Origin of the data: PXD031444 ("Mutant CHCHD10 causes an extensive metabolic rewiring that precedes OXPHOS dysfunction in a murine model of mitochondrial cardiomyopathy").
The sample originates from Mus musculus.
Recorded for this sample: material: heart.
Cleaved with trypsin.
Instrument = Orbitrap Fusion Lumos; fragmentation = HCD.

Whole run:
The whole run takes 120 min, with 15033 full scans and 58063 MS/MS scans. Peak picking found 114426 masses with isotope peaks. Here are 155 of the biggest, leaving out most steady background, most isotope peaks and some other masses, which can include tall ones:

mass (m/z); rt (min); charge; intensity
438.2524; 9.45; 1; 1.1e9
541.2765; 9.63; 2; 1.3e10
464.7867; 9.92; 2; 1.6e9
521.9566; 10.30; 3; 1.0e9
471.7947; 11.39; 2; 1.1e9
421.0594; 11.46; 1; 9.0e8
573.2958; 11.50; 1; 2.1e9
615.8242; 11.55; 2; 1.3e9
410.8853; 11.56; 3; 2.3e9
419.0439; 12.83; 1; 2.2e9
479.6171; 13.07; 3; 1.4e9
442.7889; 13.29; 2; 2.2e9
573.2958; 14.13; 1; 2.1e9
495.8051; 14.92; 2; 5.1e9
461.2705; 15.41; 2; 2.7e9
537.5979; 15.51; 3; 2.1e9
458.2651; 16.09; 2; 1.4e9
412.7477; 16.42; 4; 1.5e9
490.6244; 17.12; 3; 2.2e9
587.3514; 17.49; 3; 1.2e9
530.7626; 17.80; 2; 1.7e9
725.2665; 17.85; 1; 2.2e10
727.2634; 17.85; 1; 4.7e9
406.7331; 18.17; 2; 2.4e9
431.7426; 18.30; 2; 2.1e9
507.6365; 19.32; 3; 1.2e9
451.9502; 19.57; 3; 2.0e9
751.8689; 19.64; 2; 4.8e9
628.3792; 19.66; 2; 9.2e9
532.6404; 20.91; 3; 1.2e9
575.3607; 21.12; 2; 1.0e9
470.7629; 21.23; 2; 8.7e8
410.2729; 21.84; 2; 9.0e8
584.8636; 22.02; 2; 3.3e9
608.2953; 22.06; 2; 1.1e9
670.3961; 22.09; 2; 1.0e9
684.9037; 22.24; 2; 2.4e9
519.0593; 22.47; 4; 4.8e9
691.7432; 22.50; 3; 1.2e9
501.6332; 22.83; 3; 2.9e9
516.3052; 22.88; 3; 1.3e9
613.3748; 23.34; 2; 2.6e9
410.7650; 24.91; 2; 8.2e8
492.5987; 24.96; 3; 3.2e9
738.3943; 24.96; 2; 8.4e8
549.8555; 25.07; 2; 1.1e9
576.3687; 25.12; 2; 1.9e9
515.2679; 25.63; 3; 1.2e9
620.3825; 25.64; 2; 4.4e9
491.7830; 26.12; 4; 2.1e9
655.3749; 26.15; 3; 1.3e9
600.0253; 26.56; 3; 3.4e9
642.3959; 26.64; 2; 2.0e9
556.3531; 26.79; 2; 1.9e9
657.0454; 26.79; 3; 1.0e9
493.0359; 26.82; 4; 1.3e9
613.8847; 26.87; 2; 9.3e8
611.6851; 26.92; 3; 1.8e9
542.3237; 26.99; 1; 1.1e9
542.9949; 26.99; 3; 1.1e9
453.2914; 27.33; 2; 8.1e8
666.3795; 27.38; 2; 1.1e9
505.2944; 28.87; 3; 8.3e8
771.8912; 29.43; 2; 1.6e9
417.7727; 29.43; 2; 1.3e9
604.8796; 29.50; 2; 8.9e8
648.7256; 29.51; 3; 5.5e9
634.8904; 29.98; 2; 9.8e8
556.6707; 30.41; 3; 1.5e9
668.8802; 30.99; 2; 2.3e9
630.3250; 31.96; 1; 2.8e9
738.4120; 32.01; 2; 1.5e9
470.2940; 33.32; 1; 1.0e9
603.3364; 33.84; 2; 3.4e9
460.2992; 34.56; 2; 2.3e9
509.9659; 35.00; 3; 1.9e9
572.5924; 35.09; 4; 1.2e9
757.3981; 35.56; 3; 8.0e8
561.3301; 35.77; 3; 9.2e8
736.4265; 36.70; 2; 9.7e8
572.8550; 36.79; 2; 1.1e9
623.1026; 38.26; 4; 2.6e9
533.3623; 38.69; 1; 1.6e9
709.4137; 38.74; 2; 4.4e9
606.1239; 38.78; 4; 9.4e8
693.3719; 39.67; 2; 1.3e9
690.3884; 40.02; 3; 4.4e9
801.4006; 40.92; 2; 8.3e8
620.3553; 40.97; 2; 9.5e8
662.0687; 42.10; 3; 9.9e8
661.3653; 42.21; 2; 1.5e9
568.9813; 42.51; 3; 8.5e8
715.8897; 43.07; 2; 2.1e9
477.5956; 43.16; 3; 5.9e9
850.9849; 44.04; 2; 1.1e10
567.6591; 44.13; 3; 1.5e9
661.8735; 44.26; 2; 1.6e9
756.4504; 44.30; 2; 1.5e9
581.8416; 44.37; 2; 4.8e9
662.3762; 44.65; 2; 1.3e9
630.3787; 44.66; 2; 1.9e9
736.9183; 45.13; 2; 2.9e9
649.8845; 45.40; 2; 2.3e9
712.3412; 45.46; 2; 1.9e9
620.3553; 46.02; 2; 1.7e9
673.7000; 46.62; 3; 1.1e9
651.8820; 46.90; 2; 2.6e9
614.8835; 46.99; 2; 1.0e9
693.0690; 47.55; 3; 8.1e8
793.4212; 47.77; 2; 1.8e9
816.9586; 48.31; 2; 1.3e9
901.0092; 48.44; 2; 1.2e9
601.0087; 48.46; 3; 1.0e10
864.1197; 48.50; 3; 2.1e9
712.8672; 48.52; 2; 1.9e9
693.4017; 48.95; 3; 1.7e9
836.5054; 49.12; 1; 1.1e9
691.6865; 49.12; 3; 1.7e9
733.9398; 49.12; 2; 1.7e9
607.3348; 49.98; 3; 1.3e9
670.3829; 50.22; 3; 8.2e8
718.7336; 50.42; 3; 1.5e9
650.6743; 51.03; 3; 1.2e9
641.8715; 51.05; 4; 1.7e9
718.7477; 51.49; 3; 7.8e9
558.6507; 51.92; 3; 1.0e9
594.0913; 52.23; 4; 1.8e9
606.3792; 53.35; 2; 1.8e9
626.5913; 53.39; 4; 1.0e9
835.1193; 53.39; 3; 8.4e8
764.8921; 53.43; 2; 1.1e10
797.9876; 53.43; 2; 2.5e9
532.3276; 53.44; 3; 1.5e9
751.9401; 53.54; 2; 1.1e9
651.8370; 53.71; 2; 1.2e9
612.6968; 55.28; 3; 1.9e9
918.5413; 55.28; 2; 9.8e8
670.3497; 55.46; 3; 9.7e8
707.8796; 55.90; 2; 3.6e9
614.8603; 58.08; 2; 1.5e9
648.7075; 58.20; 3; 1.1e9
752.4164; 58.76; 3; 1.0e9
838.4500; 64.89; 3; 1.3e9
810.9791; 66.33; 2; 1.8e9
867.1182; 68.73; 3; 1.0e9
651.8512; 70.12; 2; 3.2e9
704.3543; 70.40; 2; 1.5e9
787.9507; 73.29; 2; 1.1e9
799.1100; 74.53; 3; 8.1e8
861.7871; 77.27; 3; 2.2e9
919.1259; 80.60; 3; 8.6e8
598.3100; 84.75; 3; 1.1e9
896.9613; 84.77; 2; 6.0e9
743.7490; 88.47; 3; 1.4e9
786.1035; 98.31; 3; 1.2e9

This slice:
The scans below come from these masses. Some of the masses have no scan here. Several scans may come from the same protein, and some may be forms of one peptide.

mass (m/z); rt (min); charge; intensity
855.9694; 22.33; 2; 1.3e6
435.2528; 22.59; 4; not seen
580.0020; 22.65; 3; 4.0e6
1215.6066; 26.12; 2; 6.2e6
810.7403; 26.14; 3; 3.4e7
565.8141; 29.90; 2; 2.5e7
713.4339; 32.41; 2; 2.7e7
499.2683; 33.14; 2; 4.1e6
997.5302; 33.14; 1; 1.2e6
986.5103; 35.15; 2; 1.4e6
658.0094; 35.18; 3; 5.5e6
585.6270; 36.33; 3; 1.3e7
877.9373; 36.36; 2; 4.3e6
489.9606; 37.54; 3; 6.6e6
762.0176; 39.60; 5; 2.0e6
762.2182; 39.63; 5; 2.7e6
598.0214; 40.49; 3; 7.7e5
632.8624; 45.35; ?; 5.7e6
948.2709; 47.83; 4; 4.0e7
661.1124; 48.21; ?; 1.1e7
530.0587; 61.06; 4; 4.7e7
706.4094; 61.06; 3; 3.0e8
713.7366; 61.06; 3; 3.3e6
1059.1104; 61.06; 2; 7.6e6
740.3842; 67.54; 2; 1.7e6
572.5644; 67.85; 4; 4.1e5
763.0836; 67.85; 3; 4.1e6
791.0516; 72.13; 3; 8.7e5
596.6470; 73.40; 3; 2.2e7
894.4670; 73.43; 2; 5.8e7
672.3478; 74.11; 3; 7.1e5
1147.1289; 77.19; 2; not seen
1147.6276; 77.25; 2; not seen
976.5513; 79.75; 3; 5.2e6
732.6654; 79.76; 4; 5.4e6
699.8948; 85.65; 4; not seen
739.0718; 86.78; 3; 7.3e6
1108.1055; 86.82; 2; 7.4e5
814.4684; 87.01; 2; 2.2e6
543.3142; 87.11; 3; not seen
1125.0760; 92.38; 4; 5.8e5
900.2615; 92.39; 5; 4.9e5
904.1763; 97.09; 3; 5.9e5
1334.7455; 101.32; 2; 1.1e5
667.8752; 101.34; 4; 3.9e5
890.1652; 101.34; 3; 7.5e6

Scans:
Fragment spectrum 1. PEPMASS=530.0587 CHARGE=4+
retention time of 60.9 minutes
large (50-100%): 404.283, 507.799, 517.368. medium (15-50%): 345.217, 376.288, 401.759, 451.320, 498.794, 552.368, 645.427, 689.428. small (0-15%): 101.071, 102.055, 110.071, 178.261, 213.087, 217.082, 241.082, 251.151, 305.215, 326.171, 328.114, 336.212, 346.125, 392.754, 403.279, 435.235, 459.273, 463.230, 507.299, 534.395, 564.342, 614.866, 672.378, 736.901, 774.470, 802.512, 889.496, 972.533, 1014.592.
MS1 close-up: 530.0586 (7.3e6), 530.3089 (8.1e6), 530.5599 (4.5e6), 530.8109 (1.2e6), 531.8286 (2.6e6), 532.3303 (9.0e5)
Annotated peaks:
* 451.320 = y1
* 552.368 = y2
* 689.428 = y3
* 345.217 = y3++
* 802.512 = y4
* 401.759 = y4++
* 459.273 = y5++
* 1014.592 = y6
* 507.799 = y6++
* 564.342 = y7++
* 614.866 = y8++
* 672.378 = y9++
* 736.901 = y10++
* 404.283 = b1
* 517.368 = b2
* 645.427 = b3
* 774.470 = b4
* 889.496 = b5
* 336.212 = y3-H2O++
* 392.754 = y4-H2O++
* 498.794 = y6-H2O++
* 972.533 = b6-H2O
* 376.288 = a1
* 213.087 = int(PD)
* 217.082 = int(DT)
* 251.151 = int(LH)
* 326.171 = int(LPD)
* 328.114 = int(EDT-H2O)
* 346.125 = int(EDT)
* 463.230 = int(PDLH)
* 101.071 = imm(Q)
* 102.055 = imm(E)
* 110.071 = imm(H)
* 305.215 = intact tag
Proposed sequence: (tmtpro)-VLQEDTLPDLHTK(tmtpro) (secure)

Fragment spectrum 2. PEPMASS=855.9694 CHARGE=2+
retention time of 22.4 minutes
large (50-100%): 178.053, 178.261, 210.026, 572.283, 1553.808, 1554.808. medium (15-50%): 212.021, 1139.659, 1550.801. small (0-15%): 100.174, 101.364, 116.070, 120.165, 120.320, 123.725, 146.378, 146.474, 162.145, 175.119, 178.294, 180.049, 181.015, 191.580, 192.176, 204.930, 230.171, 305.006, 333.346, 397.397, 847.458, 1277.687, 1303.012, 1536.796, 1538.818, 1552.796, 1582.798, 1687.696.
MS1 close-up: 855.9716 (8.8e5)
Annotated peaks:
* 175.119 = y1
* 572.283 = y4
* 1277.687 = y8
* 1139.659 = b5
* 847.458 = precursor-NH3++
Proposed sequence: (tmtpro)-EGK(tmtpro)TDYYAR (probable)

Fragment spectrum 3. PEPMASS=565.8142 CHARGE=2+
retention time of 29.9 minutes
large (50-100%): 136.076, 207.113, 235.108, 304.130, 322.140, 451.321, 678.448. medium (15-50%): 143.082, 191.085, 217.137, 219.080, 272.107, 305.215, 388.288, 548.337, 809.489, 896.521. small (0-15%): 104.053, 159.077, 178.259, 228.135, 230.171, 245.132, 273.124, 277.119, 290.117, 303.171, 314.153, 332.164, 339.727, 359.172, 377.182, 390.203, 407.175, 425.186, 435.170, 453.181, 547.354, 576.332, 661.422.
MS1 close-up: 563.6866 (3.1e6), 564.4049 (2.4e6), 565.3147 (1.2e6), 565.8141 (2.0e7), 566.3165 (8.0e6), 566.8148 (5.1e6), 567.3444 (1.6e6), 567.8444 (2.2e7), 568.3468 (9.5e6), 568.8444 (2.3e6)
Annotated peaks:
* 451.321 = y1
* 678.448 = y3
* 809.489 = y4
* 896.521 = y5
* 235.108 = b2
* 322.140 = b3
* 453.181 = b4
* 547.354 = y2-H2O
* 548.337 = y2-NH3
* 661.422 = y3-NH3
* 304.130 = b3-H2O
* 435.170 = b4-H2O
* 207.113 = a2
* 425.186 = a4
* 159.077 = int(AS)
* 191.085 = int(SM-CO)
* 217.137 = int(MI-CO)
* 219.080 = int(SM)
* 228.135 = int(IN)
* 245.132 = int(MI)
* 272.107 = int(ASM-H2O)
* 290.117 = int(ASM)
* 314.153 = int(SMI-H2O)
* 332.164 = int(SMI)
* 104.053 = imm(M)
* 136.076 = imm(Y)
* 305.215 = intact tag
Proposed sequence: YASMINK(tmtpro) (probable)

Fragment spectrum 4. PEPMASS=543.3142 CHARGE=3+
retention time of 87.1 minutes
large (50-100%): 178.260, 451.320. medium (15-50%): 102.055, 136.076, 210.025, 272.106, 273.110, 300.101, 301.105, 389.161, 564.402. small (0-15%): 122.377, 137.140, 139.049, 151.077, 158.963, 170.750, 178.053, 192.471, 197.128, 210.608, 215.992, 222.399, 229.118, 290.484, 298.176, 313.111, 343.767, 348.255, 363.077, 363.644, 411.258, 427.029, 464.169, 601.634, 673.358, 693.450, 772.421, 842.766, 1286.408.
Annotated peaks:
* 451.320 = y1
* 564.402 = y2
* 693.450 = y3
* 298.176 = b3
* 411.258 = b4
* 673.358 = b6
* 772.421 = b7
* 102.055 = imm(E)
* 136.076 = imm(Y)
Proposed sequence: TPVLFDVYEIK(tmtpro) (secure)

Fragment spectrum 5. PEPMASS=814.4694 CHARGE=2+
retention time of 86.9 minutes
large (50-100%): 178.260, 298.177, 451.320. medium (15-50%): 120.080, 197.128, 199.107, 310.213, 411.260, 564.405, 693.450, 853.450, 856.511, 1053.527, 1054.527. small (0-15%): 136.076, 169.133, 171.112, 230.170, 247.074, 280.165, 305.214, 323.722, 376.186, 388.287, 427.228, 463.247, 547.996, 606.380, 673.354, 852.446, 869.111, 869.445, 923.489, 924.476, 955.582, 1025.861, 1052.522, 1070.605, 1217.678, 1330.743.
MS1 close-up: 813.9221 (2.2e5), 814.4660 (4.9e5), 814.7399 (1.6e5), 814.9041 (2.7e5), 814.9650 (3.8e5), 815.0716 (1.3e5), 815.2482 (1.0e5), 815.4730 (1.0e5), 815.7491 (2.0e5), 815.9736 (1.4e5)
Same neutral mass as scan 4, in a different charge state and at about the same time. Recurring here: that scan's b3, b4, b6, y1, y2 and y3.
Annotated peaks:
* 451.320 = y1
* 564.405 = y2
* 693.450 = y3
* 856.511 = y4
* 955.582 = y5
* 1070.605 = y6
* 1217.678 = y7
* 1330.743 = y8
* 199.107 = b2
* 298.177 = b3
* 411.260 = b4
* 673.354 = b6
* 280.165 = b3-H2O
* 171.112 = a2
* 169.133 = int(PV-CO)
* 197.128 = int(PV)
* 310.213 = int(PVL)
* 376.186 = int(LFD)
* 120.080 = imm(F)
* 136.076 = imm(Y)
* 305.214 = intact tag
Proposed sequence: TPVLFDVYEIK(tmtpro) (secure)

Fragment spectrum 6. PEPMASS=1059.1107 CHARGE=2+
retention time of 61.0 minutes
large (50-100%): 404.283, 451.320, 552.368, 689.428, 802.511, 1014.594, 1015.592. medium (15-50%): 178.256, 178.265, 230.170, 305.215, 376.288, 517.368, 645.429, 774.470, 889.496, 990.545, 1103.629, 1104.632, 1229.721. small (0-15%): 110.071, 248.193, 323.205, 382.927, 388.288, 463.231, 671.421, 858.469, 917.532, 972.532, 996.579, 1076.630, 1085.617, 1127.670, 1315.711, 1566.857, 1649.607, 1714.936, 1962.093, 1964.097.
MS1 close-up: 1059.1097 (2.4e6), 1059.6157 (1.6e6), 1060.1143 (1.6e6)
Same neutral mass as scan 1, at another charge and at about the same time. Shared peaks include scan 1's b3, b4, b5, y1, y2, y3, y4 and y6.
Annotated peaks:
* 451.320 = y1
* 552.368 = y2
* 689.428 = y3
* 802.511 = y4
* 917.532 = y5
* 1014.594 = y6
* 1127.670 = y7
* 404.283 = b1
* 517.368 = b2
* 645.429 = b3
* 774.470 = b4
* 889.496 = b5
* 990.545 = b6
* 1103.629 = b7
* 1315.711 = b9
* 671.421 = y3-H2O
* 996.579 = y6-H2O
* 972.532 = b6-H2O
* 1085.617 = b7-H2O
* 376.288 = a1
* 463.231 = int(PDLH)
* 110.071 = imm(H)
* 305.215 = intact tag
* 1015.592 = y6 iso1
Proposed sequence: (tmtpro)-VLQEDTLPDLHTK(tmtpro) (secure)

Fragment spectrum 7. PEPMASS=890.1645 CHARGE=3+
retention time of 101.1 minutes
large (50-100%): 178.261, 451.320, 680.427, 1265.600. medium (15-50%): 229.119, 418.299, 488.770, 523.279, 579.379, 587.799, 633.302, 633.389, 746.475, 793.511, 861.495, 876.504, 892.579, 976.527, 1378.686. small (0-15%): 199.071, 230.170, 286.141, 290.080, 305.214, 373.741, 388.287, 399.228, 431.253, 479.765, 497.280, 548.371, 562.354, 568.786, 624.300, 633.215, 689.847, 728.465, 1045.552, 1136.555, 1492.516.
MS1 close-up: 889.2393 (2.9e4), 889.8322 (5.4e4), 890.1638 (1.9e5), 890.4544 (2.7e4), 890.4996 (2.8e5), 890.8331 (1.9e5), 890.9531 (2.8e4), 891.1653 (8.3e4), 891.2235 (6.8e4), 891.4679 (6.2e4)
Annotated peaks:
* 451.320 = y1
* 579.379 = y2
* 680.427 = y3
* 793.511 = y4
* 892.579 = y5
* 418.299 = b1
* 633.389 = b4
* 746.475 = b5
* 861.495 = b6
* 976.527 = b7
* 1136.555 = b8
* 1265.600 = b9
* 1378.686 = b10
* 562.354 = y2-NH3
* 728.465 = b5-H2O
* 229.119 = int(ID)
* 286.141 = int(VEG)
* 290.080 = int(C(cam)E)
* 305.214 = intact tag
Proposed sequence: (tmtpro)-LGGTIDDC(cam)ELVEGLVLTQK(tmtpro) (secure)

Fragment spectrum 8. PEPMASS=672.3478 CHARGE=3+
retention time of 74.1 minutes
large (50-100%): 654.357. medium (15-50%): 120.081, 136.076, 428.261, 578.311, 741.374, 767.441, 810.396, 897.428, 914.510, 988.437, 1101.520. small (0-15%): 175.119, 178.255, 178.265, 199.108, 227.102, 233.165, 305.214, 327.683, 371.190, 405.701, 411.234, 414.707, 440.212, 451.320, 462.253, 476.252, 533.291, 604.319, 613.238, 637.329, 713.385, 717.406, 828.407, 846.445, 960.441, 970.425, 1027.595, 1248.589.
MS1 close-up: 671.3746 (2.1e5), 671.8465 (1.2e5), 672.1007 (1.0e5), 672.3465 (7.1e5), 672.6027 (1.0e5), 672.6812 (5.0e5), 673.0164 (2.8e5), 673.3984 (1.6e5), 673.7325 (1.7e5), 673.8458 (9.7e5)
Annotated peaks:
* 175.119 = y1
* 428.261 = y4
* 654.357 = y6
* 327.683 = y6++
* 767.441 = y7
* 914.510 = y8
* 1027.595 = y9
* 578.311 = b3
* 741.374 = b4
* 828.407 = b5
* 988.437 = b6
* 1101.520 = b7
* 1248.589 = b8
* 411.234 = y4-NH3
* 637.329 = y6-NH3
* 810.396 = b5-H2O
* 970.425 = b6-H2O
* 960.441 = a6
* 199.108 = int(PE-CO)
* 227.102 = int(PE)
* 120.081 = imm(F)
* 136.076 = imm(Y)
* 305.214 = intact tag
Proposed sequence: (tmtpro)-SGEYSC(cam)IFLPEPVGR (secure)

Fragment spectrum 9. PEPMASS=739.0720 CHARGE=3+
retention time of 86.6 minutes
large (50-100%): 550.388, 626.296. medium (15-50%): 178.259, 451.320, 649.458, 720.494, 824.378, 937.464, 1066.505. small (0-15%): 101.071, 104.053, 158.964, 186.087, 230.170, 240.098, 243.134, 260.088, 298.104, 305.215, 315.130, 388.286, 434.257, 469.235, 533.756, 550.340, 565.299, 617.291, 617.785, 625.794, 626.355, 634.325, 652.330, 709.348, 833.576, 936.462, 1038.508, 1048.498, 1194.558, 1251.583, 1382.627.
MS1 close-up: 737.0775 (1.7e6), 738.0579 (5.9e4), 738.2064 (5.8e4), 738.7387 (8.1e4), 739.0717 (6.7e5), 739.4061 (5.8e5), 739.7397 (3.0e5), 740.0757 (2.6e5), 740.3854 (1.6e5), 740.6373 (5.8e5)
Annotated peaks:
* 451.320 = y1
* 550.388 = y2
* 649.458 = y3
* 720.494 = y4
* 833.576 = y5
* 434.257 = b1
* 565.299 = b2
* 652.330 = b3
* 709.348 = b4
* 824.378 = b5
* 937.464 = b6
* 1066.505 = b7
* 1194.558 = b8
* 1251.583 = b9
* 1382.627 = b10
* 634.325 = b3-H2O
* 1048.498 = b7-H2O
* 1038.508 = a7
* 186.087 = int(QG)
* 243.134 = int(LE)
* 260.088 = int(SGD)
* 315.130 = int(EQG)
* 101.071 = imm(Q)
* 104.053 = imm(M)
* 305.215 = intact tag
Proposed sequence: (tmtpro)-EMSGDLEQGMLAVVK(tmtpro) (secure)

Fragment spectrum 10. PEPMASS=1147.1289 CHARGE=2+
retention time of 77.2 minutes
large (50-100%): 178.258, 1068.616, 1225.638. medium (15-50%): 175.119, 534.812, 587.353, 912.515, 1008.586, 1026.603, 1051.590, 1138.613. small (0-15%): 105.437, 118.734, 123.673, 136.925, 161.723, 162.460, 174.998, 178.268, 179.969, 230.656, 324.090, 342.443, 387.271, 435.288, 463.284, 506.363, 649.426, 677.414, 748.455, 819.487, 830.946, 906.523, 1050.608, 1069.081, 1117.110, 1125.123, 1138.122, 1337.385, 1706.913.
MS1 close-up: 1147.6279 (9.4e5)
Annotated peaks:
* 175.119 = y1
* 387.271 = y3
* 587.353 = y5
* 1068.616 = y9
* 534.812 = y9++
* 463.284 = b2
* 677.414 = b4
* 748.455 = b5
* 819.487 = b6
* 906.523 = b7
* 1225.638 = b10
* 1706.913 = b14
* 1050.608 = y9-H2O
* 1051.590 = y9-NH3
* 435.288 = a2
* 1138.122 = precursor-H2O++
* 1138.613 = precursor-NH3++
Proposed sequence: (tmtpro)-GTITAASGFDPLRDAEVLR (secure)

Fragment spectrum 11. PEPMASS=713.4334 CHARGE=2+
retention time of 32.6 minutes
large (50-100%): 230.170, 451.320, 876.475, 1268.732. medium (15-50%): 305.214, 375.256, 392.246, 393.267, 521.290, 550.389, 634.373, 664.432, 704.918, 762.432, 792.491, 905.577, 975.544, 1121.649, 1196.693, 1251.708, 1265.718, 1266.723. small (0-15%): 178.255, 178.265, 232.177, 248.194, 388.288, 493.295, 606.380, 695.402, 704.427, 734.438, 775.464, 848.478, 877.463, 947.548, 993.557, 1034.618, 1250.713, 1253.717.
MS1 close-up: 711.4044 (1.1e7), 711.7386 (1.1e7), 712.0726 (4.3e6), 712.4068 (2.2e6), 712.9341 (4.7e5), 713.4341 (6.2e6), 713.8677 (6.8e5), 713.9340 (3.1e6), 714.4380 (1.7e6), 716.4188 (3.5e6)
Annotated peaks:
* 451.320 = y1
* 550.389 = y2
* 664.432 = y3
* 792.491 = y4
* 905.577 = y5
* 1034.618 = y6
* 392.246 = b1
* 521.290 = b2
* 634.373 = b3
* 762.432 = b4
* 876.475 = b5
* 975.544 = b6
* 775.464 = y4-NH3
* 493.295 = a2
* 606.380 = a3
* 734.438 = a4
* 848.478 = a5
* 947.548 = a6
* 704.427 = precursor-H2O++
* 704.918 = precursor-NH3++
* 305.214 = intact tag
Proposed sequence: (tmtpro)-SEIQNVK(tmtpro) (secure)

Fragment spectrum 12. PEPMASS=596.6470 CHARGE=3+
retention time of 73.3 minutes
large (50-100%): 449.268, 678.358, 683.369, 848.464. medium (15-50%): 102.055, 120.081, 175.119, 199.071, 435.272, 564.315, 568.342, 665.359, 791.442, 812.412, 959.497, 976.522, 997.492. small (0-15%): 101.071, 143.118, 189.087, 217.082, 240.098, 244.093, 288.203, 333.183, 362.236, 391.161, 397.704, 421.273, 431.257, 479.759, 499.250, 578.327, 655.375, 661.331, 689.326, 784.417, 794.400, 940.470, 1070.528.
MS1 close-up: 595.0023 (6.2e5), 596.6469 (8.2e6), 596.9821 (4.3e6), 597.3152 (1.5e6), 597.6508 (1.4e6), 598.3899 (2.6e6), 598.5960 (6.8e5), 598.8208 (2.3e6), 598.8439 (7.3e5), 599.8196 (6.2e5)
Annotated peaks:
* 175.119 = y1
* 288.203 = y2
* 435.272 = y3
* 564.315 = y4
* 678.358 = y5
* 791.442 = y6
* 848.464 = y7
* 976.522 = y8
* 362.236 = b1
* 449.268 = b2
* 683.369 = b4
* 812.412 = b5
* 940.470 = b6
* 997.492 = b7
* 661.331 = y5-NH3
* 959.497 = y8-NH3
* 479.759 = y8-H2O++
* 431.257 = b2-H2O
* 578.327 = b3-H2O
* 665.359 = b4-H2O
* 794.400 = b5-H2O
* 421.273 = a2
* 568.342 = a3
* 655.375 = a4
* 784.417 = a5
* 189.087 = int(SE-CO)
* 199.071 = int(SE-H2O)
* 217.082 = int(SE)
* 244.093 = int(NE)
* 391.161 = int(NEF)
* 101.071 = imm(Q)
* 102.055 = imm(E)
* 120.081 = imm(F)
Proposed sequence: (tmtpro)-GSFSEQGINEFLR (secure)

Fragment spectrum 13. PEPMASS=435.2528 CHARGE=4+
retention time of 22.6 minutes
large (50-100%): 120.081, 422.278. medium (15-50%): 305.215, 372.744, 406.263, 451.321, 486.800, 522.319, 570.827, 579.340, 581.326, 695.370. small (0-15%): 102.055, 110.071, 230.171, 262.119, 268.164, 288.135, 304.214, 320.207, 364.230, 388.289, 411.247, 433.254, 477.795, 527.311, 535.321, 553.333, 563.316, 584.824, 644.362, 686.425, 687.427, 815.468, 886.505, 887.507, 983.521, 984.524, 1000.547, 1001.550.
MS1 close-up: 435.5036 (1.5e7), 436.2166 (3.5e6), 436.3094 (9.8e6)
Annotated peaks:
* 451.321 = y1
* 304.214 = y2++
* 372.744 = y3++
* 422.278 = y4++
* 486.800 = y5++
* 522.319 = y6++
* 579.340 = y7++
* 581.326 = b2
* 695.370 = b3
* 364.230 = y3-NH3++
* 477.795 = y5-H2O++
* 570.827 = y7-NH3++
* 644.362 = y8-NH3++
* 563.316 = b2-H2O
* 406.263 = a1
* 553.333 = a2
* 262.119 = int(FN)
* 102.055 = imm(E)
* 110.071 = imm(H)
* 120.081 = imm(F)
* 305.215 = intact tag
Proposed sequence: (tmtpro)-EFNAEVHRK(tmtpro) (secure)

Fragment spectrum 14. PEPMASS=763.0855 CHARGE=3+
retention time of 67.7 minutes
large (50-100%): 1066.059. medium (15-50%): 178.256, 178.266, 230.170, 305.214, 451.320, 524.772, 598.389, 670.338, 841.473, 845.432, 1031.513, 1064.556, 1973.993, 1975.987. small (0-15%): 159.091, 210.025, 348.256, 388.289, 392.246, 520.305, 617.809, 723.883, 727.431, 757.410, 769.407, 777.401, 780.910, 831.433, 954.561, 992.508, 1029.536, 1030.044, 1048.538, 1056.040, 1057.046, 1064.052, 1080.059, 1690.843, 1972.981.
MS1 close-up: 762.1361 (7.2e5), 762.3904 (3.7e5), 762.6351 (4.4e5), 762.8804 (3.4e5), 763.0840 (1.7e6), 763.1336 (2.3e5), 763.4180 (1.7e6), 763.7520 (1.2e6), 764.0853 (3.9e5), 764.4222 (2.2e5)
Annotated peaks:
* 451.320 = y1
* 598.389 = y2
* 727.431 = y3
* 841.473 = y4
* 954.561 = y5
* 392.246 = b1
* 520.305 = b2
* 777.401 = b4
* 1048.538 = b6
* 524.772 = b6++
* 617.809 = b7++
* 723.883 = b9++
* 780.910 = b10++
* 845.432 = b11++
* 1031.513 = b6-NH3
* 757.410 = precursor-NH3+++
* 159.091 = imm(W)
* 305.214 = intact tag
Proposed sequence: (tmtpro)-SQQERDWVLNEFK(tmtpro) (secure)

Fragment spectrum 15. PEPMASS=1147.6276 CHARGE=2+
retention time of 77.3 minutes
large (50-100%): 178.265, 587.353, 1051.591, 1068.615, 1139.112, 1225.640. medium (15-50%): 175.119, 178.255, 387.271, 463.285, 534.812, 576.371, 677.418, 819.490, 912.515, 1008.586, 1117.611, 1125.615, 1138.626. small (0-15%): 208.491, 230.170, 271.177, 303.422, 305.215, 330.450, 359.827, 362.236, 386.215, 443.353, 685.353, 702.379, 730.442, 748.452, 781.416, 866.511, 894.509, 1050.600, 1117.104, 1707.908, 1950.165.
Annotated peaks:
* 175.119 = y1
* 387.271 = y3
* 587.353 = y5
* 702.379 = y6
* 1068.615 = y9
* 534.812 = y9++
* 362.236 = b1
* 463.285 = b2
* 576.371 = b3
* 677.418 = b4
* 748.452 = b5
* 819.490 = b6
* 1225.640 = b10
* 271.177 = y2-NH3
* 685.353 = y6-NH3
* 1050.600 = y9-H2O
* 1051.591 = y9-NH3
* 730.442 = b5-H2O
* 1138.626 = precursor-NH3++
* 305.215 = intact tag
Proposed sequence: (tmtpro)-GTITAASGFDPLRDAEVLR picked at isotope +1 (secure)

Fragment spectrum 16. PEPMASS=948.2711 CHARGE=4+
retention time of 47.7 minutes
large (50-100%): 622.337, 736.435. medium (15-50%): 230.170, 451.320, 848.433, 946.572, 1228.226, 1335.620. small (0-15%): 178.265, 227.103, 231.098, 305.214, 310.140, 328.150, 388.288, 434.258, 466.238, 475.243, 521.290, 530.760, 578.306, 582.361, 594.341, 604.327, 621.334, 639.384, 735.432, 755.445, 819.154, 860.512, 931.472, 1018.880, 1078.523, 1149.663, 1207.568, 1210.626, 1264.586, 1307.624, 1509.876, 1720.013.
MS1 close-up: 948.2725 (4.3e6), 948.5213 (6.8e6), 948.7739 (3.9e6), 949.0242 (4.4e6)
Annotated peaks:
* 451.320 = y1
* 582.361 = y2
* 639.384 = y3
* 736.435 = y4
* 946.572 = y6
* 1228.226 = y14++
* 819.154 = y14+++
* 434.258 = b1
* 521.290 = b2
* 622.337 = b3
* 848.433 = b5
* 1078.523 = b7
* 1207.568 = b8
* 1264.586 = b9
* 1335.620 = b10
* 1018.880 = b20+++
* 604.327 = b3-H2O
* 931.472 = b6-H2O
* 594.341 = a3
* 1307.624 = a10
* 227.103 = int(PE)
* 231.098 = int(ET)
* 310.140 = int(TPE-H2O)
* 328.150 = int(TPE)
* 305.214 = intact tag
Proposed sequence: (tmtpro)-ESTPETEEGAPTTSEEK(tmtpro)K(tmtpro)PIPGMK(tmtpro) (secure)

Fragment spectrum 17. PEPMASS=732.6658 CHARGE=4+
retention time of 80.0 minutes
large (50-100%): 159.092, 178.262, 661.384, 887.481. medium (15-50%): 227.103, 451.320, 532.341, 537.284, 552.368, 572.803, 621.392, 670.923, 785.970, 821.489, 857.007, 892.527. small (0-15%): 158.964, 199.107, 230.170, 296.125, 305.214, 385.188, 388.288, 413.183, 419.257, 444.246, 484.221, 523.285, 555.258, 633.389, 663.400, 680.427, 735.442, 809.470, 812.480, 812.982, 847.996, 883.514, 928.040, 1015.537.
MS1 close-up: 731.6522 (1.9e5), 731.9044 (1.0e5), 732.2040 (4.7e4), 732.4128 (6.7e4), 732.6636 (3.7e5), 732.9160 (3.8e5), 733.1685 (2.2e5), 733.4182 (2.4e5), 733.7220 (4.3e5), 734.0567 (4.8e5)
Annotated peaks:
* 451.320 = y1
* 552.368 = y2
* 680.427 = y3
* 809.470 = y4
* 621.392 = y5++
* 670.923 = y6++
* 735.442 = y7++
* 785.970 = y8++
* 821.489 = y9++
* 857.007 = y10++
* 892.527 = y11++
* 928.040 = y12++
* 419.257 = b1
* 532.341 = b2
* 661.384 = b3
* 887.481 = b5
* 663.400 = y3-NH3
* 812.480 = y9-H2O++
* 812.982 = y9-NH3++
* 847.996 = y10-H2O++
* 883.514 = y11-H2O++
* 633.389 = a3
* 199.107 = int(EP-CO)
* 227.103 = int(EP)
* 413.183 = int(PEW)
* 484.221 = int(PEWA)
* 555.258 = int(PEWAA)
* 159.092 = imm(W)
* 305.214 = intact tag
Proposed sequence: (tmtpro)-NLEPEWAAAATEVK(tmtpro)EQTK(tmtpro) (secure)

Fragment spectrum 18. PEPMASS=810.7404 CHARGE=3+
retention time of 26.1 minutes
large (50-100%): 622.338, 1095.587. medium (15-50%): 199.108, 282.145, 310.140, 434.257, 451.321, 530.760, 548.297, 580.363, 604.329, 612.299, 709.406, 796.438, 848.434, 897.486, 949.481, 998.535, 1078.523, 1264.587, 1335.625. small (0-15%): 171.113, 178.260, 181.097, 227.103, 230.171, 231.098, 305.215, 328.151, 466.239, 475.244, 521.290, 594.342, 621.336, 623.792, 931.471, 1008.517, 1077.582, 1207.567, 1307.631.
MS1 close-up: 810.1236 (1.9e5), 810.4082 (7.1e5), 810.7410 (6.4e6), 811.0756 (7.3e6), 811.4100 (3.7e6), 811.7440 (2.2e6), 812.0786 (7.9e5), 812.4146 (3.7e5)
Relative to scan 16, the neutral mass is about 1359.86 Da lighter. Recurring here: scan 16's b2, b3, b5, b7, b8, b9, b10 and y1. Moved by the same mass, divided by the ion's charge: that scan's y14++ to 548.297 (y7++ here).
Annotated peaks:
* 451.321 = y1
* 580.363 = y2
* 709.406 = y3
* 796.438 = y4
* 897.486 = y5
* 998.535 = y6
* 1095.587 = y7
* 548.297 = y7++
* 434.257 = b1
* 521.290 = b2
* 622.338 = b3
* 848.434 = b5
* 949.481 = b6
* 1078.523 = b7
* 1207.567 = b8
* 1264.587 = b9
* 1335.625 = b10
* 1077.582 = y7-H2O
* 604.329 = b3-H2O
* 931.471 = b6-H2O
* 594.342 = a3
* 1307.631 = a10
* 171.113 = int(TP-CO)
* 181.097 = int(TP-H2O)
* 199.108 = int(TP)
* 227.103 = int(PE)
* 231.098 = int(ET)
* 310.140 = int(TPE-H2O)
* 328.151 = int(TPE)
* 305.215 = intact tag
Proposed sequence: (tmtpro)-ESTPETEEGAPTTSEEK(tmtpro) (secure)

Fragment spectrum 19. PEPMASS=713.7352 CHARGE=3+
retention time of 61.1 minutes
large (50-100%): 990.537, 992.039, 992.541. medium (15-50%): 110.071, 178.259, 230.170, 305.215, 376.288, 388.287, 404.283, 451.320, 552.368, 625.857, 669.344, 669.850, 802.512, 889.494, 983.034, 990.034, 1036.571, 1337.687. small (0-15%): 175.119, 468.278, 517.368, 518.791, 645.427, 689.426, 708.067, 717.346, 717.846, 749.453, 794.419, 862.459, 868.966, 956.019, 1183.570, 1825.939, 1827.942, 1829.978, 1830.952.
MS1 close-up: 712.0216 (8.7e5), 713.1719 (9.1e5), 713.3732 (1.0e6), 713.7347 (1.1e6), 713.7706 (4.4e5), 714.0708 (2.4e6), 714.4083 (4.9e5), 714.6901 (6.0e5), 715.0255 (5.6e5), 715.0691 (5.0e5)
Against scan 6, the neutral mass is about 21.98 Da heavier. Recurring here: scan 6's b2, b3, b5, b6, y1, y2, y3 and y4. Shifted by that mass: scan 6's b9 to 1337.687, y6 to 1036.571.
Annotated peaks:
* 451.320 = y1
* 552.368 = y2
* 689.426 = y3
* 802.512 = y4
* 1036.571 = y6
* 518.791 = y6++
* 625.857 = y8++
* 404.283 = b1
* 517.368 = b2
* 645.427 = b3
* 889.494 = b5
* 990.537 = b6
* 1337.687 = b9
* 794.419 = b11++
* 376.288 = a1
* 708.067 = precursor-NH3+++
* 110.071 = imm(H)
* 305.215 = intact tag
Proposed sequence: (tmtpro)-VLQEDTLPDLHTK(tmtpro) plus a sodium ion in place of a proton (+21.982 Da), site not determined (probable)

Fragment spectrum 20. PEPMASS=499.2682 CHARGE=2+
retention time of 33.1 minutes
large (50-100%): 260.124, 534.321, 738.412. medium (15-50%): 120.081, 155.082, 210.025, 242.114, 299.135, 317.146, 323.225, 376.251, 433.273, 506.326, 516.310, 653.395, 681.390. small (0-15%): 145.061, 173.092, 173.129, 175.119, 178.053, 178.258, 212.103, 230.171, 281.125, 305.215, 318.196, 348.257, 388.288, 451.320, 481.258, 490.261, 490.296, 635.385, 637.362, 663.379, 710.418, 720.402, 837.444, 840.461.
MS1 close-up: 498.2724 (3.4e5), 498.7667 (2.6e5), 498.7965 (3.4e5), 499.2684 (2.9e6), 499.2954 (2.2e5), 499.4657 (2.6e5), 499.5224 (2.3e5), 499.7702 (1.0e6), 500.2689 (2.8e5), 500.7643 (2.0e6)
Annotated peaks:
* 260.124 = y3
* 317.146 = y4
* 376.251 = b1
* 433.273 = b2
* 534.321 = b3
* 681.390 = b4
* 738.412 = b5
* 145.061 = y2-H2O
* 242.114 = y3-H2O
* 299.135 = y4-H2O
* 516.310 = b3-H2O
* 663.379 = b4-H2O
* 720.402 = b5-H2O
* 348.257 = a1
* 506.326 = a3
* 653.395 = a4
* 710.418 = a5
* 490.261 = precursor-H2O++
* 155.082 = int(GP)
* 212.103 = int(GPG)
* 120.081 = imm(F)
* 305.215 = intact tag
Proposed sequence: (tmtpro)-AGTFGPGS (secure)

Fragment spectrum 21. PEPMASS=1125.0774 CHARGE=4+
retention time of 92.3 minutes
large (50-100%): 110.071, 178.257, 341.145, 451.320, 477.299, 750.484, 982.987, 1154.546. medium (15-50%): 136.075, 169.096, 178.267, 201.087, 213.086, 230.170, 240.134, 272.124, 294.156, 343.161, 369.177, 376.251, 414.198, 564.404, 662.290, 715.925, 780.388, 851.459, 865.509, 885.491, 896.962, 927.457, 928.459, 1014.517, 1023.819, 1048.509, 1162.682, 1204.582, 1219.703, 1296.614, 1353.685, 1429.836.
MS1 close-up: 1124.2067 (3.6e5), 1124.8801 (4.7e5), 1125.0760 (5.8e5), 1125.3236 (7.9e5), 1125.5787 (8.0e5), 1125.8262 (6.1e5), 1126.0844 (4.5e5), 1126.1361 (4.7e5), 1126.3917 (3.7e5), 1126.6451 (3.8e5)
Annotated peaks:
* 451.320 = y1
* 564.404 = y2
* 750.484 = y3
* 865.509 = y4
* 1162.682 = y7
* 1219.703 = y8
* 1429.836 = y10
* 885.491 = y13++
* 376.251 = b1
* 477.299 = b2
* 851.459 = b5
* 1014.517 = b6
* 896.962 = b13++
* 982.987 = b15++
* 1048.509 = b16++
* 1154.546 = b18++
* 213.086 = int(PD)
* 341.145 = int(PQD)
* 662.290 = int(PSHPQD)
* 110.071 = imm(H)
* 136.075 = imm(Y)
Proposed sequence: (tmtpro)-ATPYNYPVPVRDDGN(deam)MPDVPSHPQDPLGPSLDWLK(tmtpro) (probable)

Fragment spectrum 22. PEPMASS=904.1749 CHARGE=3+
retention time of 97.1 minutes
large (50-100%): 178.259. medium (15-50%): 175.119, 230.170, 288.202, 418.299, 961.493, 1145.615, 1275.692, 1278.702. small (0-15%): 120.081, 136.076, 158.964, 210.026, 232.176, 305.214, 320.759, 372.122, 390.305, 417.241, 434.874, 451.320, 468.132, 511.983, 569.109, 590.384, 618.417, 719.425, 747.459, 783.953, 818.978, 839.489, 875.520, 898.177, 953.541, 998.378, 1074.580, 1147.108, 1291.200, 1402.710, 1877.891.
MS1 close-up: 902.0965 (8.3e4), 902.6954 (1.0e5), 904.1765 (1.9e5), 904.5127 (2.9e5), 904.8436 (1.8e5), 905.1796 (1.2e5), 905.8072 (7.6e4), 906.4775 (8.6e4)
Annotated peaks:
* 175.119 = y1
* 288.202 = y2
* 417.241 = y3
* 961.493 = y8
* 1074.580 = y9
* 1145.615 = y10
* 1402.710 = y12
* 1147.108 = y17++
* 418.299 = b1
* 618.417 = b3
* 747.459 = b4
* 590.384 = b5++
* 719.425 = b7++
* 818.978 = b9++
* 875.520 = b10++
* 953.541 = b12-H2O++
* 390.305 = a1
* 898.177 = precursor-H2O+++
* 305.214 = intact tag
Proposed sequence: (tmtpro)-ISLEK(tmtpro)EEQALSSLQEELR (secure)

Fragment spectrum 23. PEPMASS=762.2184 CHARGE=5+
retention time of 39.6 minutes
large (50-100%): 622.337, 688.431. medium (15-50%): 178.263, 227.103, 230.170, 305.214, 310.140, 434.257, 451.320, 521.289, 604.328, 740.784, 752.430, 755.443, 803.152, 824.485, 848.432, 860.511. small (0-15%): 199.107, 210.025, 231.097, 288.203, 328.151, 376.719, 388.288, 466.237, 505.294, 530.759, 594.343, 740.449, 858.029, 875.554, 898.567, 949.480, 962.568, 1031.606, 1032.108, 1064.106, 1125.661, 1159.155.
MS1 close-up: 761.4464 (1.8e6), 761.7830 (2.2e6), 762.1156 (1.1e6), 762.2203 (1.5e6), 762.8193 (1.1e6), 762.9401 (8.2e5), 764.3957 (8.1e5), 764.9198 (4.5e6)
Annotated peaks:
* 451.320 = y1
* 752.430 = y4
* 376.719 = y4++
* 962.568 = y6
* 824.485 = y14+++
* 434.257 = b1
* 521.289 = b2
* 622.337 = b3
* 848.432 = b5
* 949.480 = b6
* 604.328 = b3-H2O
* 594.343 = a3
* 199.107 = int(TP)
* 227.103 = int(PE)
* 231.097 = int(ET)
* 310.140 = int(TPE-H2O)
* 328.151 = int(TPE)
* 305.214 = intact tag
Proposed sequence: (tmtpro)-ESTPETEEGAPTTSEEK(tmtpro)K(tmtpro)PIP(ox)GMK(tmtpro) picked at isotope +1 (uncertain); alternatively (tmtpro)-ESTPETEEGAPTTSEEK(tmtpro)K(tmtpro)PIPGM(ox)K(tmtpro) picked at isotope +1 (outside chance)
The fragments leave the site open.

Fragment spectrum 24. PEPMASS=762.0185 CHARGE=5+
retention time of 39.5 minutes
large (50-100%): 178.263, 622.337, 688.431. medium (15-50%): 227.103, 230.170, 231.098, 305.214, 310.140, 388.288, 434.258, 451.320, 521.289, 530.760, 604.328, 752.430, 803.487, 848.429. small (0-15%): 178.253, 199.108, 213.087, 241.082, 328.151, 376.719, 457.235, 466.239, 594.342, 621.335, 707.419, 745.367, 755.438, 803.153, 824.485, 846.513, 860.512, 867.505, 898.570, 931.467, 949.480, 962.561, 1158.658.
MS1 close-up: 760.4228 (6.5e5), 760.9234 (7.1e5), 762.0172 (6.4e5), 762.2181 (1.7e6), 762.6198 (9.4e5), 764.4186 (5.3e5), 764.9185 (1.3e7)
Relative to scan 16, the neutral mass is about 16.00 Da heavier. Recurring here: scan 16's b1, b2, b3, b5 and y1. Shifted by that mass, divided by the ion's charge: that scan's y4 to 752.430, y6 to 962.561, y14+++ to 824.485.
Annotated peaks:
* 451.320 = y1
* 752.430 = y4
* 376.719 = y4++
* 962.561 = y6
* 824.485 = y14+++
* 434.258 = b1
* 521.289 = b2
* 622.337 = b3
* 848.429 = b5
* 949.480 = b6
* 688.431 = y4-CH4SO
* 898.570 = y6-CH4SO
* 604.328 = b3-H2O
* 931.467 = b6-H2O
* 594.342 = a3
* 199.108 = int(TP)
* 213.087 = int(ET-H2O)
* 227.103 = int(PE)
* 231.098 = int(ET)
* 310.140 = int(TPE-H2O)
* 328.151 = int(TPE)
* 305.214 = intact tag
Proposed sequence: (tmtpro)-ESTPETEEGAPTTSEEK(tmtpro)K(tmtpro)PIPGM(ox)K(tmtpro) (probable)

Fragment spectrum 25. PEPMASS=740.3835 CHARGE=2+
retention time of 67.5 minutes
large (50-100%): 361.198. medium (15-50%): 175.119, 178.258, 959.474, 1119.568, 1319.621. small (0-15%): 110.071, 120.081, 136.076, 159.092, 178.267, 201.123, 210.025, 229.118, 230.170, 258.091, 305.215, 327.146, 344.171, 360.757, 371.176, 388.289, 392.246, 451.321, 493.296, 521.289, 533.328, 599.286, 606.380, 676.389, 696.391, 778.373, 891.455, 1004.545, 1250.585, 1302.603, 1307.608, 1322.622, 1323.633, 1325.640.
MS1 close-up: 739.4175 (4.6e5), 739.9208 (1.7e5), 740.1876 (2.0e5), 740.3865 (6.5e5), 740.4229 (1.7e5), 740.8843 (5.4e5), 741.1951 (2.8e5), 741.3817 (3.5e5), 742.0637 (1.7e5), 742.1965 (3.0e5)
Annotated peaks:
* 175.119 = y1
* 361.198 = y2
* 959.474 = y7
* 392.246 = b1
* 521.289 = b2
* 778.373 = b4
* 891.455 = b5
* 1004.545 = b6
* 1119.568 = b7
* 344.171 = y2-NH3
* 493.296 = a2
* 201.123 = int(LD-CO)
* 229.118 = int(LD)
* 258.091 = int(PC(cam))
* 371.176 = int(PC(cam)L)
* 599.286 = int(PC(cam)LLD)
* 159.092 = imm(W)
* 305.215 = intact tag
Proposed sequence: (tmtpro)-SEPC(cam)LLDWR (secure)

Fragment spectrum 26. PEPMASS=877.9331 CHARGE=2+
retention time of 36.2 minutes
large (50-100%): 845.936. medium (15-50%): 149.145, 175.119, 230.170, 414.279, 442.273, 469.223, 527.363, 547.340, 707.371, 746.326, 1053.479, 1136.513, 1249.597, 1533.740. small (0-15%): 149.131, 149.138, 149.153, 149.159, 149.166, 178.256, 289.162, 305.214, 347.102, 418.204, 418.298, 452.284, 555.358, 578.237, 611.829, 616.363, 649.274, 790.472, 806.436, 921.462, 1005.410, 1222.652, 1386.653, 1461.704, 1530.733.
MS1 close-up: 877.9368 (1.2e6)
Annotated peaks:
* 175.119 = y1
* 469.223 = y3
* 1053.479 = y9
* 442.273 = b1
* 555.358 = b2
* 1136.513 = y10-CH4SO
* 1249.597 = y11-CH4SO
* 1222.652 = b9-CH4SO
* 414.279 = a1
* 527.363 = a2
* 845.936 = precursor-CH4SO++
* 305.214 = intact tag
Proposed sequence: (tmtpro)-HIM(ox)GQNVADYMR (probable)

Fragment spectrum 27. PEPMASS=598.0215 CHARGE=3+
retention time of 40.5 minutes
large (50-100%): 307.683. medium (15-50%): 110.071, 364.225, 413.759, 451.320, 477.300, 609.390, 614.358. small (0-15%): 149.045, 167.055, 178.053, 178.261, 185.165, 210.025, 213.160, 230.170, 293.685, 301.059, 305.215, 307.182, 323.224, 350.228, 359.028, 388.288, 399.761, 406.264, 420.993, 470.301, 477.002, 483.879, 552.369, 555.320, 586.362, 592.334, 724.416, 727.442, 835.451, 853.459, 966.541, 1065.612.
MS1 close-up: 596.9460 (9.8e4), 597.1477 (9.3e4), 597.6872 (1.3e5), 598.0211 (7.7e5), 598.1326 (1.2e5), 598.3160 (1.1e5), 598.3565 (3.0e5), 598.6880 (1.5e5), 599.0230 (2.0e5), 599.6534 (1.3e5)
Annotated peaks:
* 451.320 = y1
* 552.369 = y2
* 609.390 = y3
* 724.416 = y4
* 853.459 = y5
* 966.541 = y6
* 1065.612 = y7
* 406.264 = b1
* 477.300 = b2
* 614.358 = b3
* 307.683 = b3++
* 727.442 = b4
* 364.225 = b4++
* 413.759 = b5++
* 470.301 = b6++
* 592.334 = b8++
* 835.451 = y5-H2O
* 586.362 = a3
* 185.165 = int(IV-CO)
* 213.160 = int(IV)
* 110.071 = imm(H)
* 305.215 = intact tag
Proposed sequence: (tmtpro)-TAHIVLEDGTK(tmtpro) (secure)

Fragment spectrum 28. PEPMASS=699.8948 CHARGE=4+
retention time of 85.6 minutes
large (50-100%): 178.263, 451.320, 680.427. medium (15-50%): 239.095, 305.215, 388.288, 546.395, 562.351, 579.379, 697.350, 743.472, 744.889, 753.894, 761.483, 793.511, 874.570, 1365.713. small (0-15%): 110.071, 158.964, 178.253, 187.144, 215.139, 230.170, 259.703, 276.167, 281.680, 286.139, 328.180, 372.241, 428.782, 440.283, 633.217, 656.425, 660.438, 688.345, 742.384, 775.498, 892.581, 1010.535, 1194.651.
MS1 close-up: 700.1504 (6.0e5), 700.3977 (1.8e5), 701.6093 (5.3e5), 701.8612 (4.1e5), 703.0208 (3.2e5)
Against scan 7, the neutral mass is about 128.08 Da heavier. Recurring here: scan 7's y1, y2, y3, y4 and y5. Shifted by that mass: scan 7's b4 to 761.483 (b5 here), b5 to 874.570 (b6 here).
Annotated peaks:
* 451.320 = y1
* 579.379 = y2
* 680.427 = y3
* 793.511 = y4
* 892.581 = y5
* 546.395 = b2
* 660.438 = b4
* 761.483 = b5
* 874.570 = b6
* 697.350 = b10++
* 753.894 = b11++
* 562.351 = y2-NH3
* 281.680 = y2-NH3++
* 775.498 = y4-H2O
* 743.472 = b5-H2O
* 372.241 = b5-H2O++
* 428.782 = b6-H2O++
* 688.345 = b10-H2O++
* 744.889 = b11-H2O++
* 187.144 = int(TI-CO)
* 215.139 = int(TI)
* 286.139 = int(VEG)
* 305.215 = intact tag
Proposed sequence: K(tmtpro)LGGTIDDC(cam)ELVEGLVLTQK(tmtpro) (probable); alternatively (tmtpro)-KLGGTIDDC(cam)ELVEGLVLTQK(tmtpro) (outside chance)
The fragments leave the site open.

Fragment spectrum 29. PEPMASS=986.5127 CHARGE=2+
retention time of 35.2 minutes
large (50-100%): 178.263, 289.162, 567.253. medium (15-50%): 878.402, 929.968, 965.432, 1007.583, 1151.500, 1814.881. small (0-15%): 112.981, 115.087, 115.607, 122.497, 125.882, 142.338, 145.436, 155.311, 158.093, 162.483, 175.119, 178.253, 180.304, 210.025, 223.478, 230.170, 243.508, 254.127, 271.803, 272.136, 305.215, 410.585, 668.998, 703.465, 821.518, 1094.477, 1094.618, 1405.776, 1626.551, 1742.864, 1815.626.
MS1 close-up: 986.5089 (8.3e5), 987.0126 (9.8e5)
Annotated peaks:
* 175.119 = y1
* 289.162 = y3
* 567.253 = y5
* 878.402 = y8
* 965.432 = y9
* 1094.477 = y10
* 1151.500 = y11
* 929.968 = y14++
* 821.518 = b4
* 1007.583 = b6
* 1094.618 = b7
* 1405.776 = b10
* 158.093 = y1-NH3
* 272.136 = y3-NH3
* 305.215 = intact tag
Proposed sequence: IFQK(tmtpro)GESPVDYDGGR (secure)

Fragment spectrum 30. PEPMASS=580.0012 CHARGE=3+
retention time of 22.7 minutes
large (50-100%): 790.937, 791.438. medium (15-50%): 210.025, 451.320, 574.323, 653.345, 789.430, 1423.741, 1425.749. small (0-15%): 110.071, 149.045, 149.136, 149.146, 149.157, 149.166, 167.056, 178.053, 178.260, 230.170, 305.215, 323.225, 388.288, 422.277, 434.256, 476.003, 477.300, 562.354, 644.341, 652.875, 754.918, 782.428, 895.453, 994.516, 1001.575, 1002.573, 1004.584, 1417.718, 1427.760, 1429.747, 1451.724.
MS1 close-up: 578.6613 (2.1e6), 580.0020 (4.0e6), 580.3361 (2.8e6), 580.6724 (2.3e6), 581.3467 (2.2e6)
Annotated peaks:
* 451.320 = y1
* 422.277 = y4++
* 652.875 = y8++
* 434.256 = b1
* 895.453 = b5
* 994.516 = b6
* 644.341 = b8++
* 574.323 = precursor-NH3+++
* 110.071 = imm(H)
* 305.215 = intact tag
Proposed sequence: (tmtpro)-EFNAEVHRK(tmtpro) (secure)

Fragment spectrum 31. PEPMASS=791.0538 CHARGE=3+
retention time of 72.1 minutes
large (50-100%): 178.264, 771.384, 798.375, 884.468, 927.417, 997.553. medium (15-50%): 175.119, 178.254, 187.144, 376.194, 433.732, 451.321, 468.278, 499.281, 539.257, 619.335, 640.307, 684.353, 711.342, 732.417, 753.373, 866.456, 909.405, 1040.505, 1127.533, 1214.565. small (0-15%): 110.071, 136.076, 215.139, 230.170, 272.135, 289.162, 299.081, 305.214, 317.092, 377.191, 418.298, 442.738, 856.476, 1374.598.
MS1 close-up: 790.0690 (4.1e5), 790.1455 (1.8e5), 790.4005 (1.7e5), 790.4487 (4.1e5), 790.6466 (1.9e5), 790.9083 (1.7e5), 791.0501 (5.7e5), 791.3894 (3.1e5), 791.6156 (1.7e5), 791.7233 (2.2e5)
Annotated peaks:
* 175.119 = y1
* 289.162 = y2
* 376.194 = y3
* 539.257 = y4
* 640.307 = y5
* 711.342 = y6
* 798.375 = y7
* 927.417 = y8
* 1040.505 = y9
* 1127.533 = y10
* 1214.565 = y11
* 1374.598 = y12
* 468.278 = b1
* 684.353 = b3
* 771.384 = b4
* 884.468 = b5
* 997.553 = b6
* 272.135 = y2-NH3
* 909.405 = y8-H2O
* 753.373 = b4-H2O
* 866.456 = b5-H2O
* 856.476 = a5
* 136.076 = imm(Y)
* 305.214 = intact tag
Proposed sequence: (tmtpro)-YSESLLC(cam)SSLESATYSNR (secure)

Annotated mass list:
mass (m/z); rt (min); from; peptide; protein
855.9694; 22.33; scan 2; (tmtpro)-EGK(tmtpro)TDYYAR; Rpl5
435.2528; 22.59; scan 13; (tmtpro)-EFNAEVHRK(tmtpro); Rpl5
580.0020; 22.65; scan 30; (tmtpro)-EFNAEVHRK(tmtpro); Rpl5
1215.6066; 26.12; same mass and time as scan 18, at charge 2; (tmtpro)-ESTPETEEGAPTTSEEK(tmtpro); Smpx
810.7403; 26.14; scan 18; (tmtpro)-ESTPETEEGAPTTSEEK(tmtpro); Smpx
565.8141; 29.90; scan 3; YASMINK(tmtpro); Ndufa3
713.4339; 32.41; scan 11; (tmtpro)-SEIQNVK(tmtpro); Smpx
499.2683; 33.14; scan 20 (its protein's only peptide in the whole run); (tmtpro)-AGTFGPGS; Trappc4 (rests on one peptide)
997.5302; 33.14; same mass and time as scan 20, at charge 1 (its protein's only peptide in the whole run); (tmtpro)-AGTFGPGS; Trappc4 (rests on one peptide)
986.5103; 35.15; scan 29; IFQK(tmtpro)GESPVDYDGGR; Pdia6
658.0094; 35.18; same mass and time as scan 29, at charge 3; IFQK(tmtpro)GESPVDYDGGR; Pdia6
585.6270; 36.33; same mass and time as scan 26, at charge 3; (tmtpro)-HIM(ox)GQNVADYMR; Rpl5
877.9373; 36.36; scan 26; (tmtpro)-HIM(ox)GQNVADYMR; Rpl5
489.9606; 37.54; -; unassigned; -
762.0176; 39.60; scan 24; (tmtpro)-ESTPETEEGAPTTSEEK(tmtpro)K(tmtpro)PIPGM(ox)K(tmtpro); Smpx
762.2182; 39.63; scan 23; (tmtpro)-ESTPETEEGAPTTSEEK(tmtpro)K(tmtpro)PIP(ox)GMK(tmtpro) picked at isotope +1 (site uncertain); Smpx
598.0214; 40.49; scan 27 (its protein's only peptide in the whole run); (tmtpro)-TAHIVLEDGTK(tmtpro); Cps1 (rests on one peptide)
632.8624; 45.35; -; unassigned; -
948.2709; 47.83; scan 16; (tmtpro)-ESTPETEEGAPTTSEEK(tmtpro)K(tmtpro)PIPGMK(tmtpro); Smpx
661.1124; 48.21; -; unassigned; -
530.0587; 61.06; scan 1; (tmtpro)-VLQEDTLPDLHTK(tmtpro); Bsg
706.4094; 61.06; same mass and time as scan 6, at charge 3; (tmtpro)-VLQEDTLPDLHTK(tmtpro); Bsg
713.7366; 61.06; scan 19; (tmtpro)-VLQEDTLPDLHTK(tmtpro) and a sodium ion in place of a proton (+21.982 Da), position not fixed by the fragments; Bsg
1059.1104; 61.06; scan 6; (tmtpro)-VLQEDTLPDLHTK(tmtpro); Bsg
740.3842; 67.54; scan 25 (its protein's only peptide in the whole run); (tmtpro)-SEPC(cam)LLDWR; Lifr (rests on one peptide)
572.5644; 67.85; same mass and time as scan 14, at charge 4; (tmtpro)-SQQERDWVLNEFK(tmtpro); Ddx5
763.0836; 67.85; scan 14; (tmtpro)-SQQERDWVLNEFK(tmtpro); Ddx5
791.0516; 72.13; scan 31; (tmtpro)-YSESLLC(cam)SSLESATYSNR; Tomm34
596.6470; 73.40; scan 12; (tmtpro)-GSFSEQGINEFLR; Pdia6
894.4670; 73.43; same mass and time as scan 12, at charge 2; (tmtpro)-GSFSEQGINEFLR; Pdia6
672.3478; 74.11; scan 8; (tmtpro)-SGEYSC(cam)IFLPEPVGR; Bsg
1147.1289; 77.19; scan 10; (tmtpro)-GTITAASGFDPLRDAEVLR; Anxa11
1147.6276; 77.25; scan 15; (tmtpro)-GTITAASGFDPLRDAEVLR picked at isotope +1; Anxa11
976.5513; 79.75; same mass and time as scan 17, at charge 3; (tmtpro)-NLEPEWAAAATEVK(tmtpro)EQTK(tmtpro); Pdia6
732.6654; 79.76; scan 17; (tmtpro)-NLEPEWAAAATEVK(tmtpro)EQTK(tmtpro); Pdia6
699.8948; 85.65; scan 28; K(tmtpro)LGGTIDDC(cam)ELVEGLVLTQK(tmtpro) (site uncertain); Cct4
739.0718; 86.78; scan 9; (tmtpro)-EMSGDLEQGMLAVVK(tmtpro); Anxa11
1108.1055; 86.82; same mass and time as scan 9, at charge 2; (tmtpro)-EMSGDLEQGMLAVVK(tmtpro); Anxa11
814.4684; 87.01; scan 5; TPVLFDVYEIK(tmtpro); Anxa11
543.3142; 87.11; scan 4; TPVLFDVYEIK(tmtpro); Anxa11
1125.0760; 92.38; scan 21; (tmtpro)-ATPYNYPVPVRDDGN(deam)MPDVPSHPQDPLGPSLDWLK(tmtpro); Ndufa3
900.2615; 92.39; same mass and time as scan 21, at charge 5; (tmtpro)-ATPYNYPVPVRDDGN(deam)MPDVPSHPQDPLGPSLDWLK(tmtpro); Ndufa3
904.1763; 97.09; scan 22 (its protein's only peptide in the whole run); (tmtpro)-ISLEK(tmtpro)EEQALSSLQEELR; Ccpg1 (rests on one peptide)
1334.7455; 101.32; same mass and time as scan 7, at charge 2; (tmtpro)-LGGTIDDC(cam)ELVEGLVLTQK(tmtpro); Cct4
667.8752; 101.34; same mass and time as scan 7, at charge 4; (tmtpro)-LGGTIDDC(cam)ELVEGLVLTQK(tmtpro); Cct4
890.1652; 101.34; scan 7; (tmtpro)-LGGTIDDC(cam)ELVEGLVLTQK(tmtpro); Cct4

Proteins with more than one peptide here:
- Scans 1, 6, 8 and 19: 2 peptides of Basigin (Bsg, P18572). These scans cover residues 177-189 and 198-212 of its 389 residues.
- Scans 2, 13, 26 and 30: 3 peptides of Large ribosomal subunit protein uL18 (Rpl5, P47962). These scans cover residues 25-33 and 189-209 of its 297 residues.
- Scans 3 and 21: 2 peptides of NADH dehydrogenase [ubiquinone] 1 alpha subcomplex subunit 3 (Ndufa3, Q9CQ91). These scans cover residues 41-82 of its 84 residues.
- Scans 4, 5, 9, 10 and 15: 3 peptides of Annexin A11 (Anxa11, P97384). These scans cover residues 190-208, 270-280 and 411-425 of its 503 residues.
- Scans 7 and 28: 2 peptides of T-complex protein 1 subunit delta (Cct4, P80315). These scans cover residues 213-232 of its 539 residues.
- Scans 11, 16, 18, 23 and 24: 3 peptides of Small muscular protein (Smpx, Q9DC77). These scans cover residues 35-58 and 68-74 of its 85 residues.
- Scans 12, 17 and 29: 3 peptides of Protein disulfide-isomerase A6 (Pdia6, Q922R8). These scans cover residues 195-212, 242-256 and 374-386 of its 440 residues.